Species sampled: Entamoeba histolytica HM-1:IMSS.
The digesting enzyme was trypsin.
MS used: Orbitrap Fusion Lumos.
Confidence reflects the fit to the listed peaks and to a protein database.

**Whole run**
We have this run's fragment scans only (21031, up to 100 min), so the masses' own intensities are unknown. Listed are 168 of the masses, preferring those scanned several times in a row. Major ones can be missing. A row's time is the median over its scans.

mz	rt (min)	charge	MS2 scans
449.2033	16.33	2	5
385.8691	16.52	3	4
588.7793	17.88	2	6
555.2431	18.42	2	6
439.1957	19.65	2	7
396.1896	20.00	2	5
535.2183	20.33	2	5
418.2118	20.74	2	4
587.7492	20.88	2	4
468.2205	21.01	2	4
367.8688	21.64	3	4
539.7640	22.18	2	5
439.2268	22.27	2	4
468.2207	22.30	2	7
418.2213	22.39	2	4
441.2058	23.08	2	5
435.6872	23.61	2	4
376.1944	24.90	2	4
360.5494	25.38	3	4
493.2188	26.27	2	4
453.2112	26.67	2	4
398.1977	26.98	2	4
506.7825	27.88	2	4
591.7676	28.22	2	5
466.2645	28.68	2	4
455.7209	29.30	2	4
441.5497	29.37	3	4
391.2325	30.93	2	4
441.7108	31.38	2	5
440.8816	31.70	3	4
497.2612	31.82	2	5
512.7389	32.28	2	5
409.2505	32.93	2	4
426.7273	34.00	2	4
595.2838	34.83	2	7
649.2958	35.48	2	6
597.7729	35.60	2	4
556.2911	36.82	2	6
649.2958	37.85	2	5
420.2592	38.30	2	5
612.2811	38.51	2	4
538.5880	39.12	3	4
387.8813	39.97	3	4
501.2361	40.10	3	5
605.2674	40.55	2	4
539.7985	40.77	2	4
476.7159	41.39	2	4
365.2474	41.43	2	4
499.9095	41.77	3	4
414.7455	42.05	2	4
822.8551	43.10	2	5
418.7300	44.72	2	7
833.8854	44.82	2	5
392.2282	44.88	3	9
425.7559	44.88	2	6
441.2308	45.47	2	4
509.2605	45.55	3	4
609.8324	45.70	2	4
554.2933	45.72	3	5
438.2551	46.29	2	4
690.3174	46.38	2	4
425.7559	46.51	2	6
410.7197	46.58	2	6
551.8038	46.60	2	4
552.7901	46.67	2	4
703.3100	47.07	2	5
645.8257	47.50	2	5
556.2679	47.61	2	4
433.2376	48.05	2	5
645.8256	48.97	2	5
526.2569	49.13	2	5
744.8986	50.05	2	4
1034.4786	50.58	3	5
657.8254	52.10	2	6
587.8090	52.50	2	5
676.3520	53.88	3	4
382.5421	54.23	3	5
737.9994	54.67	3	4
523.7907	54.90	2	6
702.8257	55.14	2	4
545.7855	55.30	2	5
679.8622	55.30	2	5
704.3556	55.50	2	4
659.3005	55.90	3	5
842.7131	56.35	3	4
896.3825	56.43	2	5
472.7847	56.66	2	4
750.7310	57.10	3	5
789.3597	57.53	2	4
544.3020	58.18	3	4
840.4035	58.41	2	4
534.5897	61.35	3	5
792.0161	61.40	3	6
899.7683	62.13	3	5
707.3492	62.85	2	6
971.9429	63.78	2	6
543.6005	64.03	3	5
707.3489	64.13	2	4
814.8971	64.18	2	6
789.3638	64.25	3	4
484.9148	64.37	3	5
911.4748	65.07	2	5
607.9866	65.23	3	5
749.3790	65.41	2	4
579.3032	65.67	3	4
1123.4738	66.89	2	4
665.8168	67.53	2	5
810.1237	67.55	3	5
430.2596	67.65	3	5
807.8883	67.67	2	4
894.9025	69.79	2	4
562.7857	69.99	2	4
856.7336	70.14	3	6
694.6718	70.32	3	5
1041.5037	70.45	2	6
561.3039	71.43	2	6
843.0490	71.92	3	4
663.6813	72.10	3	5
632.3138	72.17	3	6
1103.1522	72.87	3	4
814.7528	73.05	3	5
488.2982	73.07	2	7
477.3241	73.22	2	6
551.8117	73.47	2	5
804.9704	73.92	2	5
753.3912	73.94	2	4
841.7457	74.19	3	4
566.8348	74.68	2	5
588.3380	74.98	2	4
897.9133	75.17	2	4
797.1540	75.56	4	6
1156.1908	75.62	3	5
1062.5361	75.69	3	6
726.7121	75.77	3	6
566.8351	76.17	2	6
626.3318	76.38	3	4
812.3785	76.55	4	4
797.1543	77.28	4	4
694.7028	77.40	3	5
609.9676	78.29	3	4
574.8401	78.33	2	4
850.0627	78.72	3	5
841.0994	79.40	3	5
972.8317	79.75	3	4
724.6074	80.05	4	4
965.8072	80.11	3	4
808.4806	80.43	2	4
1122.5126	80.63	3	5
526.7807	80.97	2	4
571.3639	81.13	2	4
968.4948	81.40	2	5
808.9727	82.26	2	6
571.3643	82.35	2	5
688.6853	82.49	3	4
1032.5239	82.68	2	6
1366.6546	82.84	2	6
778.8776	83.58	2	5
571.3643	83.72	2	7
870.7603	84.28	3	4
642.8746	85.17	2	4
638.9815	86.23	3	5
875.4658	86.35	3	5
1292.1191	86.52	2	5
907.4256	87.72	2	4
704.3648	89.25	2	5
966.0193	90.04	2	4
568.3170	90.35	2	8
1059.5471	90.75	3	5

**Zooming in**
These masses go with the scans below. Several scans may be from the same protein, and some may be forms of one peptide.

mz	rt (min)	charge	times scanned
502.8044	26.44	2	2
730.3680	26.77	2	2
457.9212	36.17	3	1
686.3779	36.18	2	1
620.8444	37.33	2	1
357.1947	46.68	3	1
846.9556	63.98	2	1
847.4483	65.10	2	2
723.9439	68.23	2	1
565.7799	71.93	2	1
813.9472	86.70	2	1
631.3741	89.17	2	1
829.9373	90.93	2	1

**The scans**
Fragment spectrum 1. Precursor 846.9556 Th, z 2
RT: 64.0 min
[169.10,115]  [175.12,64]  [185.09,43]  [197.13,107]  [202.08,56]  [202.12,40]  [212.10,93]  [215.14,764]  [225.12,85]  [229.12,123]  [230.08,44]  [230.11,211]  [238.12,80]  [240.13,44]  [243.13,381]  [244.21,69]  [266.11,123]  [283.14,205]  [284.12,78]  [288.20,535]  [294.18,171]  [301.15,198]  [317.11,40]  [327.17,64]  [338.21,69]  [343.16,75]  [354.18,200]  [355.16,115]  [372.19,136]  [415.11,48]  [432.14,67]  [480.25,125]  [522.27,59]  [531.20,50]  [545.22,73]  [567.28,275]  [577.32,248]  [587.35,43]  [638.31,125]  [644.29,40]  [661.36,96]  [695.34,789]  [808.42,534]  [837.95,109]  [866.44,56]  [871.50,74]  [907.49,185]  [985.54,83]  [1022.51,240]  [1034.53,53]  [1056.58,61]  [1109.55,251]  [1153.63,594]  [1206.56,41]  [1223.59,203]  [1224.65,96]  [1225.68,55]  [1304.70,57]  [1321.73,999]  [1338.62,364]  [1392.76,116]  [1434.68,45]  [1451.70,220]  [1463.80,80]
Peaks accounted for: 175.12 y1 +R, 288.20 y2 +I, 587.35 y5 +LAD, 871.50 y8 +GNL, 985.54 y9 +N, 1056.58 y10 +A, 1153.63 y11 +P, 577.32 y11 2+, 1321.73 y13 +PA, 661.36 y13 2+, 1392.76 y14 +A, 1463.80 y15 +A, 230.11 b2 +QT, 301.15 b3 +A, 372.19 b4 +A, 1304.70 y13-NH3, 212.10 b2-H2O, 283.14 b3-H2O, 284.12 b3-NH3, 354.18 b4-H2O, 355.16 b4-NH3, 522.27 b6-H2O, 202.12 a2, 837.95 prec-H2O 2+, 169.10 internal-AP, 229.12 internal-DI, 240.13 internal-AAP
Assignment: QTAAPAPANGNLLADIR 0.99
From: WH2 domain-containing protein (EHI_016130, C4MAN6)
Probably co-isolated: EILDNSDVIGASGEFK [z=2] - 243.13 b2, 294.18 y2, 480.25 y4, 567.28 y5, 638.31 y6, 695.34 y7, 808.42 y8, 907.49 y9, 1022.51 y10, 1109.55 y11, 1223.59 y12, 1338.62 y13, 1451.70 y14

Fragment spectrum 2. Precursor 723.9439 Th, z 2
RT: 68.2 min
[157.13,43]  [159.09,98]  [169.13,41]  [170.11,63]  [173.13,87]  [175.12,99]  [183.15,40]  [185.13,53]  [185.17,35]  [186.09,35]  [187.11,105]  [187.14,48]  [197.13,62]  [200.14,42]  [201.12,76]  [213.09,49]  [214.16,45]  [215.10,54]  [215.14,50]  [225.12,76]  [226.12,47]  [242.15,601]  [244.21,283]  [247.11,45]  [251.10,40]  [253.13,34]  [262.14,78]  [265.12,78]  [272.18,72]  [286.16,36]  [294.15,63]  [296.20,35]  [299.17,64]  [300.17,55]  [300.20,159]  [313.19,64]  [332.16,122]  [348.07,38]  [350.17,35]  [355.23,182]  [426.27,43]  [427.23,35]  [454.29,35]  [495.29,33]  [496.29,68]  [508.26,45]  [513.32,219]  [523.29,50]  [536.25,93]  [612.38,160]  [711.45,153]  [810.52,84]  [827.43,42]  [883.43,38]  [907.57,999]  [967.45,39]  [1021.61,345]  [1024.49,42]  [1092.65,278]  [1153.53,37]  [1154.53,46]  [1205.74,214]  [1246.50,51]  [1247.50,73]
Peaks accounted for: 175.12 y1 +R, 513.32 y4 +PQI, 612.38 y5 +V, 711.45 y6 +V, 810.52 y7 +V, 907.57 y8 +P, 454.29 y8 2+, 1021.61 y9 +N, 1092.65 y10 +A, 1205.74 y11 +L, 242.15 b2 +IQ, 355.23 b3 +L, 426.27 b4 +A, 496.29 y4-NH3, 225.12 b2-NH3, 523.29 b5-NH3, 214.16 a2, 157.13 internal-LA-CO, 169.13 internal-PV-CO, 185.13 internal-LA, 186.09 internal-AN, 197.13 internal-PV, 226.12 internal-PQ, 296.20 internal-PVV, 299.17 internal-LAN, 313.19 internal-QLA, 427.23 internal-QLAN
Assignment: IQLANPVVVPQIR 0.99
From: Sec7 domain protein (EHI_103820, C4LVM4)

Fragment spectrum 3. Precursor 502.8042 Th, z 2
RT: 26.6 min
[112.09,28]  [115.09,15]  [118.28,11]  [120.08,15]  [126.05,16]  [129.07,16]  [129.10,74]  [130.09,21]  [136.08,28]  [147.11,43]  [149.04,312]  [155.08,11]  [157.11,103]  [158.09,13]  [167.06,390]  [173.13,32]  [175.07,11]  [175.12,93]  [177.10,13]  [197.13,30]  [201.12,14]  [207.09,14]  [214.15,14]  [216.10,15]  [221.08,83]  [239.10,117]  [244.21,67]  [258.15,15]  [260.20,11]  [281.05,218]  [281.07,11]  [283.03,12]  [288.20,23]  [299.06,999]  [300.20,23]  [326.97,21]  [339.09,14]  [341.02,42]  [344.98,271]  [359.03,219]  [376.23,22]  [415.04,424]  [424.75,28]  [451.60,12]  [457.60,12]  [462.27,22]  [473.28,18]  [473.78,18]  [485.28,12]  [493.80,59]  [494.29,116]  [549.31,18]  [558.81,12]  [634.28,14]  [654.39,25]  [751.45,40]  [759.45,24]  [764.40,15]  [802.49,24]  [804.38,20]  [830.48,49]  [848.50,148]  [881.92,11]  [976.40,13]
Peaks accounted for: 175.12 y1 +R, 654.39 y6, 751.45 y7 +P, 376.23 y7 2+, 848.50 y8 +P, 424.75 y8 2+, 549.31 b5, 759.45 b7 +PI, 830.48 b8 +A, 157.11 y1-H2O, 158.09 y1-NH3, 802.49 a8, 493.80 prec-H2O 2+, 494.29 prec-NH3 2+, 112.09 R-NH3 immonium
Assignment: RPPPTPIAR 0.90
From: WH2 domain-containing protein (EHI_016130, C4MAN6)

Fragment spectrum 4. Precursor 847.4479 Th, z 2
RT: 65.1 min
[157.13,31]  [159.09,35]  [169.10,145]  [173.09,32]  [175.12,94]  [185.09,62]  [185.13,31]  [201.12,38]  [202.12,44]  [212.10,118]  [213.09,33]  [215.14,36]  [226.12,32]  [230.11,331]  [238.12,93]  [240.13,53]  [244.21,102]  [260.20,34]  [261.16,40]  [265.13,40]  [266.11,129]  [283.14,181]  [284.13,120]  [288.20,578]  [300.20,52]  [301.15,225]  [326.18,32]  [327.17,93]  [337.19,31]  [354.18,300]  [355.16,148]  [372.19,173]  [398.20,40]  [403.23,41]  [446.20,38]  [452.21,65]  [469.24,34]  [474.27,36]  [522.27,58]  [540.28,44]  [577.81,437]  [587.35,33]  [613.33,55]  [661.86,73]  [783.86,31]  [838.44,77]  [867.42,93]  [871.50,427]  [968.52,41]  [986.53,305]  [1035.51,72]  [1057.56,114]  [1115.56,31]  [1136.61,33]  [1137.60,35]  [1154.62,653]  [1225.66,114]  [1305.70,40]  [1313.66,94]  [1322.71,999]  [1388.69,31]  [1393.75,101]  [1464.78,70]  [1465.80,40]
Relative to scan 1, the neutral mass is about 0.98 Da heavier. Recurring here: that scan's b2, b3, b4, y1, y2, y5 and y8. Moved by the same mass, divided by the ion's charge: scan 1's y9 to 986.53, y10 to 1057.56, y11 to 1154.62, y11 2+ to 577.81, y13 to 1322.71.
Peaks accounted for: 175.12 y1 +R, 288.20 y2 +I, 403.23 y3 +D, 474.27 y4 +A, 587.35 y5 +L, 871.50 y8 +GNL, 986.53 y9 +N[+0.9840], 1057.56 y10 +A, 1154.62 y11 +P, 577.81 y11 2+, 1225.66 y12 +A, 613.33 y12 2+, 1322.71 y13 +P, 661.86 y13 2+, 1393.75 y14 +A, 1464.78 y15 +A, 230.11 b2 +QT, 301.15 b3 +A, 372.19 b4 +A, 469.24 b5 +P, 540.28 b6 +A, 968.52 y9-H2O, 1136.61 y11-H2O, 212.10 b2-H2O, 213.09 b2-NH3, 283.14 b3-H2O, 284.13 b3-NH3, 354.18 b4-H2O, 355.16 b4-NH3, 452.21 b5-NH3, 522.27 b6-H2O, 1388.69 b15-H2O, 202.12 a2, 838.44 prec-H2O 2+, 157.13 internal-LA-CO, 169.10 internal-AP, 173.09 internal-TA, 185.13 internal-LA, 240.13 internal-AAP, 337.19 internal-APAP
Assignment: QTAAPAPAN[+0.9840]GNLLADIR 0.99
From: WH2 domain-containing protein (EHI_016130, C4MAN6)

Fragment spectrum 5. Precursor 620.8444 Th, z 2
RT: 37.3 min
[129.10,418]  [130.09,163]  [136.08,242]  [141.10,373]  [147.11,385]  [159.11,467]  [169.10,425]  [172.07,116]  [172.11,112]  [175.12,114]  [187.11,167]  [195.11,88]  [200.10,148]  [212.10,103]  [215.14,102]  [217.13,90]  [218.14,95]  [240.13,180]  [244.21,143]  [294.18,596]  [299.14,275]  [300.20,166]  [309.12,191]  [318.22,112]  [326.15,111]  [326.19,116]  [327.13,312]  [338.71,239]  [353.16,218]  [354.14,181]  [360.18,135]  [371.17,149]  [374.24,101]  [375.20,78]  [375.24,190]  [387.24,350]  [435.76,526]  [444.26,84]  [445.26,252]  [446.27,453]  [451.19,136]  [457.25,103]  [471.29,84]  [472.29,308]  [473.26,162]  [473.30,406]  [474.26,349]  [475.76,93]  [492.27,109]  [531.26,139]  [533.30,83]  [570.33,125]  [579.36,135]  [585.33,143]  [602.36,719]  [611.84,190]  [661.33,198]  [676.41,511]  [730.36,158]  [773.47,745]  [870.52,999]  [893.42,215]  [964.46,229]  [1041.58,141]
Peaks accounted for: 175.12 y1 +R, 579.36 y5, 676.41 y6 +P, 338.71 y6 2+, 773.47 y7 +P, 387.24 y7 2+, 870.52 y8 +P, 435.76 y8 2+, 1041.58 y10 +GN, 200.10 b2 +QA, 371.17 b4 +GN, 353.16 b4-H2O, 354.14 b4-NH3, 451.19 b5-NH3, 172.11 a2, 611.84 prec-H2O 2+
Assignment: QAGNPPPPPPIR 0.99
From: WH2 domain-containing protein (EHI_016130, C4MAN6)

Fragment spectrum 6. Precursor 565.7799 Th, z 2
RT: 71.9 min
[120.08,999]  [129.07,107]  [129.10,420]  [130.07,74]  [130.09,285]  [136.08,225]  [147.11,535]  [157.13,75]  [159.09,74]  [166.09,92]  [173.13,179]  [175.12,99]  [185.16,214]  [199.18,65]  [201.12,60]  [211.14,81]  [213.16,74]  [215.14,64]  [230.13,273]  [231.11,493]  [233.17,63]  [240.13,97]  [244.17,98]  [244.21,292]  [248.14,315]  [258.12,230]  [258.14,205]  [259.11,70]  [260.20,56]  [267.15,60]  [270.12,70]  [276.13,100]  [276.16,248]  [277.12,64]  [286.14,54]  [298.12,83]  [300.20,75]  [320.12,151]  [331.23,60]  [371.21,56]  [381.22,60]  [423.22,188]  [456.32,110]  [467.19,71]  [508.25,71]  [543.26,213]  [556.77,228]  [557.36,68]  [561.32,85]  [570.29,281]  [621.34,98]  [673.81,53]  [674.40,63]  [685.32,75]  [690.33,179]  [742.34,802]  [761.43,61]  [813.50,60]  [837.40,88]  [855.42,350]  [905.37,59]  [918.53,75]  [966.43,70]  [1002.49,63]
Peaks accounted for: 147.11 y1 +K, 276.16 y2 +E, 423.22 y3 +F, 570.29 y4 +F, 685.32 y5 +D, 742.34 y6 +G, 855.42 y7 +I, 1002.49 y8 +F, 276.13 b2 +QF, 129.10 y1-H2O, 130.09 y1-NH3, 258.14 y2-H2O, 258.12 b2-H2O, 259.11 b2-NH3, 371.21 b3-H2O, 543.26 b5-H2O, 690.33 b6-H2O, 837.40 b7-H2O, 966.43 b8-H2O, 248.14 a2, 556.77 prec-H2O 2+, 277.12 internal-FE, 286.14 internal-IGD, 320.12 internal-GDF, 467.19 internal-GDFF, 120.08 F immonium
Assignment: QFIGDFFEK 0.99
From: Sec7 domain protein (EHI_103820, C4LVM4)

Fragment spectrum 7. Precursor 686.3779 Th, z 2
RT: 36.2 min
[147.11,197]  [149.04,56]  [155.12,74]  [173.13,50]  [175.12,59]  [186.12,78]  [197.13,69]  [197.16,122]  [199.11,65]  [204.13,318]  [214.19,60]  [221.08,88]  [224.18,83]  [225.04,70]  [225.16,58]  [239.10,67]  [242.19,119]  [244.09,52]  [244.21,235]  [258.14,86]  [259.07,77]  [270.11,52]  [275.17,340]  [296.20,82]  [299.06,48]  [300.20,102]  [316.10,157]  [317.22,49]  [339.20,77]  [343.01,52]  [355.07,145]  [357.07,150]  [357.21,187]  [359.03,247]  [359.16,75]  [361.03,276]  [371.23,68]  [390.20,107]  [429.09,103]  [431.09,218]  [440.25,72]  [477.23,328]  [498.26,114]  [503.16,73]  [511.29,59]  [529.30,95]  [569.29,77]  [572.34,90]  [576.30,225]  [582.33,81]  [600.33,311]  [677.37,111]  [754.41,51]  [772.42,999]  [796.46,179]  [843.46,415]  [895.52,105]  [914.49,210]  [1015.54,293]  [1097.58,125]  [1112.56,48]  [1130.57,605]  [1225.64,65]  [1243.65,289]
Peaks accounted for: 147.11 y1 +K, 204.13 y2 +G, 275.17 y3 +A, 390.20 y4 +D, 477.23 y5 +S, 576.30 y6 +V, 772.42 y8 +PV, 843.46 y9 +A, 914.49 y10 +A, 1015.54 y11 +T, 1130.57 y12 +D, 1243.65 y13 +L, 242.19 b2 +KL, 357.21 b3 +D, 529.30 b5 +TA, 600.33 b6 +A, 796.46 b8 +PV, 895.52 b9 +V, 1097.58 b11 +SD, 1225.64 b13 +AG, 186.12 y2-H2O, 258.14 y3-NH3, 754.41 y8-H2O, 1112.56 y12-H2O, 224.18 b2-H2O, 225.16 b2-NH3, 339.20 b3-H2O, 440.25 b4-H2O, 511.29 b5-H2O, 582.33 b6-H2O, 214.19 a2, 572.34 a6, 677.37 prec-H2O 2+, 197.13 internal-PV, 244.09 internal-DAG, 296.20 internal-PVV, 498.26 internal-PVVSD, 569.29 internal-PVVSDA
Assignment: KLDTAAPVVSDAGK 0.99
From: WH2 domain-containing protein (EHI_016130, C4MAN6)

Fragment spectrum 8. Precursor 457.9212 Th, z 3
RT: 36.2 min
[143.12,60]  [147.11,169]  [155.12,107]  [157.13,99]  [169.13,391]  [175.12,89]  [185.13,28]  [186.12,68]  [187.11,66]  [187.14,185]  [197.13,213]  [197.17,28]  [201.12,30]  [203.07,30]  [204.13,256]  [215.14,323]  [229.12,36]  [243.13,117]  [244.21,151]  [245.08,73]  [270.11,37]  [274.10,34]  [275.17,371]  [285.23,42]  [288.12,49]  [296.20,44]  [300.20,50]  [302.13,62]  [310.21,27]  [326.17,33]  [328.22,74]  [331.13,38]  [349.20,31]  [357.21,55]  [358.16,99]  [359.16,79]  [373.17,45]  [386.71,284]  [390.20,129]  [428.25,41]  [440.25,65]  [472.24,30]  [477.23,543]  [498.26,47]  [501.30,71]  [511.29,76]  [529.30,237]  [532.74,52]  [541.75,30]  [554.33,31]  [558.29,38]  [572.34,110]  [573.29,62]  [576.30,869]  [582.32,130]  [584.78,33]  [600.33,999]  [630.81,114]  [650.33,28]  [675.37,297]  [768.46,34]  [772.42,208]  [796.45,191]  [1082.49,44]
The same neutral mass as scan 7, at another charge and at about the same time. Recurring here: scan 7's b8, y1, y2, y3, y4, y5, y6 and y8.
Peaks accounted for: 147.11 y1 +K, 204.13 y2 +G, 275.17 y3 +A, 390.20 y4 +D, 477.23 y5 +S, 576.30 y6 +V, 675.37 y7 +V, 772.42 y8 +P, 386.71 y8 2+, 357.21 b3 +KLD, 529.30 b5 +TA, 600.33 b6 +A, 349.20 b7 2+ +P, 796.45 b8 +V, 186.12 y2-H2O, 187.11 y2-NH3, 373.17 y4-NH3, 558.29 y6-H2O, 440.25 b4-H2O, 511.29 b5-H2O, 582.32 b6-H2O, 501.30 a5, 572.34 a6, 768.46 a8, 169.13 internal-PV-CO, 197.13 internal-PV, 201.12 internal-LD-CO, 203.07 internal-SD, 229.12 internal-LD, 270.11 internal-DTA-H2O, 274.10 internal-SDA, 288.12 internal-DTA, 296.20 internal-PVV, 302.13 internal-VSD, 331.13 internal-SDAG, 359.16 internal-DTAA, 498.26 internal-PVVSD
Assignment: KLDTAAPVVSDAGK 0.99
From: WH2 domain-containing protein (EHI_016130, C4MAN6)

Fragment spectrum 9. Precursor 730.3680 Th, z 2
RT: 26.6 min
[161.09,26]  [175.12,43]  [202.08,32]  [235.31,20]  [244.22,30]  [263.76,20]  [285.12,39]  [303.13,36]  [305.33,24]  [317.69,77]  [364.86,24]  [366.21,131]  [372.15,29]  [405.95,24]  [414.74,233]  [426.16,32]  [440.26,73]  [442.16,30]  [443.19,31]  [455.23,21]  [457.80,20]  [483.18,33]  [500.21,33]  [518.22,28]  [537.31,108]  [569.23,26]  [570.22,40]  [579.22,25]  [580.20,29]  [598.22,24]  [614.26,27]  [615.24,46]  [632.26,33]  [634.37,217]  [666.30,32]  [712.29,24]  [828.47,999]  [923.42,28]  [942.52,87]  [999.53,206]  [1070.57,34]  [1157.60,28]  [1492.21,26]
Peaks accounted for: 175.12 y1 +R, 440.26 y4 +PPA, 537.31 y5 +P, 634.37 y6 +P, 366.21 y7 2+ +P, 828.47 y8 +P, 414.74 y8 2+, 942.52 y9 +N, 999.53 y10 +G, 1070.57 y11 +A, 1157.60 y12 +S, 303.13 b3 +STN, 518.22 b6 +SAG, 632.26 b7 +N, 923.42 b10 +PPP, 285.12 b3-H2O, 372.15 b4-H2O, 443.19 b5-H2O, 500.21 b6-H2O, 614.26 b7-H2O, 615.24 b7-NH3, 712.29 b8-NH3, 161.09 a2, 202.08 internal-NS
Assignment: STNSAGNPPPPPPAR 0.99
From: WH2 domain-containing protein (EHI_016130, C4MAN6)

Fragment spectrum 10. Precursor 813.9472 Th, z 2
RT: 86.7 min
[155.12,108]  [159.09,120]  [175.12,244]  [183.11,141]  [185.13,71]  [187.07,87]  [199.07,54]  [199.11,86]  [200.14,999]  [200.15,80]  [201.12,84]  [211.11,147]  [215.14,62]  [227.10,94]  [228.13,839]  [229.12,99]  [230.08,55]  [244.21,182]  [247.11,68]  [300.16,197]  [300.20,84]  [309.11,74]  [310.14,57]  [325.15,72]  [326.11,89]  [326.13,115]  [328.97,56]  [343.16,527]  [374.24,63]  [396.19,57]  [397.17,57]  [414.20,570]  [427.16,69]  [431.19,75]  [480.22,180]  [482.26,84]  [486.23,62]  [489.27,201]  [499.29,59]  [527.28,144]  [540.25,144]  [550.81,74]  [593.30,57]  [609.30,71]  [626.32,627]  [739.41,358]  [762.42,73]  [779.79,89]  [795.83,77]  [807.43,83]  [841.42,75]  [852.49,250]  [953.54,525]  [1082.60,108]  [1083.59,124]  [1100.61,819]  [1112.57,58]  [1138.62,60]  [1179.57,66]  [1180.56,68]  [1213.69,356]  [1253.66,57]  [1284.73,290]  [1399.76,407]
Peaks accounted for: 374.24 y3 +NLK, 489.27 y4 +D, 626.32 y5 +H, 739.41 y6 +I, 852.49 y7 +L, 953.54 y8 +T, 1100.61 y9 +F, 550.81 y9 2+, 1213.69 y10 +L, 1284.73 y11 +A, 1399.76 y12 +D, 228.13 b2 +NL, 343.16 b3 +D, 414.20 b4 +A, 527.28 b5 +L, 1138.62 b10, 1253.66 b11 +D, 609.30 y5-NH3, 1082.60 y9-H2O, 1083.59 y9-NH3, 211.11 b2-NH3, 325.15 b3-H2O, 326.13 b3-NH3, 396.19 b4-H2O, 397.17 b4-NH3, 200.14 a2, 499.29 a5, 185.13 internal-AL, 187.07 internal-DA, 201.12 internal-LD-CO, 215.14 internal-TL, 229.12 internal-LD, 230.08 internal-DN, 300.16 internal-LDA, 480.22 internal-IHDN
Assignment: NLDALFTLIHDNLK 0.99
From: RWD domain-containing protein (EHI_128150, C4M533)

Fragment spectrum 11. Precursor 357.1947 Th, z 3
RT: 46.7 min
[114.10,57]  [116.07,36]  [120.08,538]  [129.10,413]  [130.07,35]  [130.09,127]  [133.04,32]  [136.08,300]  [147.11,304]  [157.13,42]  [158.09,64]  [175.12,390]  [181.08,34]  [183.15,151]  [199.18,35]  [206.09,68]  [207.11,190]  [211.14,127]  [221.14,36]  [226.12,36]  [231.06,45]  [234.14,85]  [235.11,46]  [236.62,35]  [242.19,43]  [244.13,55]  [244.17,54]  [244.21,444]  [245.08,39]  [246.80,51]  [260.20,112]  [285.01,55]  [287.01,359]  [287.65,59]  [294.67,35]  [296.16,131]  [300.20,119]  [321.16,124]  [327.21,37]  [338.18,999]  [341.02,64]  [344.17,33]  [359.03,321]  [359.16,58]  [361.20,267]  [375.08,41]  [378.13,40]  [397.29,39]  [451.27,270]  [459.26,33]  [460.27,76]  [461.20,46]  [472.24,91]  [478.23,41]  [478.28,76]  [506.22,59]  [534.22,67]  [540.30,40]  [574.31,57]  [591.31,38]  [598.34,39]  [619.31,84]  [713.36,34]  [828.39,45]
Peaks accounted for: 175.12 y1 +R, 338.18 y2 +Y, 451.27 y3 +I, 598.34 y4 +F, 713.36 y5 +D, 828.39 y6 +D, 242.19 b2 +LK, 472.24 b4 +DD, 236.62 b4 2+, 619.31 b5 +F, 158.09 y1-NH3, 321.16 y2-NH3, 591.31 a5, 359.16 internal-KDD, 378.13 internal-DDF, 506.22 internal-KDDF, 120.08 F immonium, 136.08 Y immonium
Assignment: LKDDFIYR 0.98
From: Sec7 domain protein (EHI_103820, C4LVM4)

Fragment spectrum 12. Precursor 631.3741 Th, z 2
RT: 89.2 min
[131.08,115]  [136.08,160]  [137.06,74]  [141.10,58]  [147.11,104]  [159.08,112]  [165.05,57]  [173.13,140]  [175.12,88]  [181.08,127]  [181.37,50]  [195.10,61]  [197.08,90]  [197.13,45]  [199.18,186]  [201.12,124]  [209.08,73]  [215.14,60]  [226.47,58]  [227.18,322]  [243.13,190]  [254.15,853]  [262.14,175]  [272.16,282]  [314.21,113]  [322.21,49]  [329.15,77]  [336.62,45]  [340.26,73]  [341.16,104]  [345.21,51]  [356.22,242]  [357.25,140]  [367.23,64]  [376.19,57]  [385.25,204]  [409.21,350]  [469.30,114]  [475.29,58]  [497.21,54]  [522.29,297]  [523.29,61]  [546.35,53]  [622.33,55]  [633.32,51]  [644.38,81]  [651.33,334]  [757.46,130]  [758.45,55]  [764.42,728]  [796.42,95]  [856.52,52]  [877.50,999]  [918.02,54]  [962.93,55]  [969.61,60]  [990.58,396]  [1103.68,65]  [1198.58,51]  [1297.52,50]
Peaks accounted for: 147.11 y1 +K, 262.14 y2 +D, 409.21 y3 +F, 522.29 y4 +L, 651.33 y5 +E, 764.42 y6 +L, 877.50 y7 +L, 990.58 y8 +L, 1103.68 y9 +L, 159.08 b2 +AS, 272.16 b3 +L, 385.25 b4 +L, 633.32 y5-H2O, 254.15 b3-H2O, 367.23 b4-H2O, 131.08 a2, 357.25 a4, 173.13 internal-SL-CO, 199.18 internal-LL-CO, 201.12 internal-SL, 215.14 internal-LE-CO, 227.18 internal-LL, 243.13 internal-LE, 314.21 internal-SLL, 340.26 internal-LLL, 356.22 internal-LLE, 376.19 internal-LFD, 469.30 internal-LLLE
Assignment: ASLLLLELFDK 0.99
From: Sec7 domain protein (EHI_103820, C4LVM4)

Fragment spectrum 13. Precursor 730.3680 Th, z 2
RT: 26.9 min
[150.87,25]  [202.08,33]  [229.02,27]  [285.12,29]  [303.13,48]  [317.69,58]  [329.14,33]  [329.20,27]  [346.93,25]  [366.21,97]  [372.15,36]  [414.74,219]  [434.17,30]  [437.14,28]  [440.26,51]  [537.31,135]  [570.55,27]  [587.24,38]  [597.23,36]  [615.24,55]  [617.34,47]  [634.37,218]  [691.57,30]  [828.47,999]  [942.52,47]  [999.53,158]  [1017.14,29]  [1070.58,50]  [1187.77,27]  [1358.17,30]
Same precursor as scan 9 and at about the same time. The peaks in common include scan 9's y5, y6, y7 2+, y8, y8 2+, y9, y10 and y11.
Peaks accounted for: 440.26 y4, 537.31 y5 +P, 634.37 y6 +P, 366.21 y7 2+ +P, 828.47 y8 +P, 414.74 y8 2+, 942.52 y9 +N, 999.53 y10 +G, 1070.58 y11 +A, 303.13 b3 +STN, 617.34 y6-NH3, 285.12 b3-H2O, 372.15 b4-H2O, 615.24 b7-NH3, 202.08 internal-NS
Assignment: STNSAGNPPPPPPAR 0.99
From: WH2 domain-containing protein (EHI_016130, C4MAN6)

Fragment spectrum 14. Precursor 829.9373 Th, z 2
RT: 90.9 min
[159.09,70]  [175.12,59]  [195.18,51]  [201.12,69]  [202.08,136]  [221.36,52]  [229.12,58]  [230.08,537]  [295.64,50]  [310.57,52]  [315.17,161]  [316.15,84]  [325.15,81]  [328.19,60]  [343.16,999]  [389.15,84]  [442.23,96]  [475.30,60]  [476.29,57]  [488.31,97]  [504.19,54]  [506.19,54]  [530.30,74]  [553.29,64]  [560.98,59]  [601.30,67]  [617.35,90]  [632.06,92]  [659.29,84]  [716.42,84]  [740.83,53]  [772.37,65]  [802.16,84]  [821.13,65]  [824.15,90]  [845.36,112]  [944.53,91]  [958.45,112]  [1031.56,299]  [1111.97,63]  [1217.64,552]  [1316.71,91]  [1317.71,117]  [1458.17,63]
Peaks accounted for: 488.31 y4, 617.35 y5 +E, 716.42 y6 +V, 944.53 y8 +DI, 1031.56 y9 +S, 1217.64 y10 +W, 1316.71 y11 +V, 230.08 b2 +ND, 343.16 b3 +L, 442.23 b4 +V, 325.15 b3-H2O, 202.08 a2, 315.17 a3, 201.12 internal-DL-CO, 229.12 internal-DL, 316.15 internal-SDI, 328.19 internal-DLV, 389.15 internal-WSD, 159.09 W immonium, 1317.71 y11 M+1
Assignment: NDLVWSDIVEDIIK 0.99
From: Sec7 domain protein (EHI_103820, C4LVM4)

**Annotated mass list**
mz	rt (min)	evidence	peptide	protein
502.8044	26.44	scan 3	RPPPTPIAR	WH2 domain-containing protein (C4MAN6)
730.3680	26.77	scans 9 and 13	STNSAGNPPPPPPAR	WH2 domain-containing protein (C4MAN6)
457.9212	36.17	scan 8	KLDTAAPVVSDAGK	WH2 domain-containing protein (C4MAN6)
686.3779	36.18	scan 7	KLDTAAPVVSDAGK	WH2 domain-containing protein (C4MAN6)
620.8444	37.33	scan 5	QAGNPPPPPPIR	WH2 domain-containing protein (C4MAN6)
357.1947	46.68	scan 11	LKDDFIYR	Sec7 domain protein (C4LVM4)
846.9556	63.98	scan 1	QTAAPAPANGNLLADIR	WH2 domain-containing protein (C4MAN6)
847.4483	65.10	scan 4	QTAAPAPAN[+0.9840]GNLLADIR	WH2 domain-containing protein (C4MAN6)
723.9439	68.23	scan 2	IQLANPVVVPQIR	Sec7 domain protein (C4LVM4)
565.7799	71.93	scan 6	QFIGDFFEK	Sec7 domain protein (C4LVM4)
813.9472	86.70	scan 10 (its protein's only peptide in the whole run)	NLDALFTLIHDNLK	RWD domain-containing protein (C4M533) (rests on one peptide)
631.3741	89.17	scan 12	ASLLLLELFDK	Sec7 domain protein (C4LVM4)
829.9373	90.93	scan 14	NDLVWSDIVEDIIK	Sec7 domain protein (C4LVM4)

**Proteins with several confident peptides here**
- Scans 1, 3, 4, 5, 7, 8, 9 and 13: 5 peptides of WH2 domain-containing protein (EHI_016130, C4MAN6). These scans cover residues 337-345, 408-451 and 463-476 of its 510 residues.
- Scans 2, 6, 11, 12 and 14: 5 peptides of Sec7 domain protein (EHI_103820, C4LVM4). These scans cover residues 315-327, 403-411, 547-554, 654-664 and 800-813 of its 1163 residues.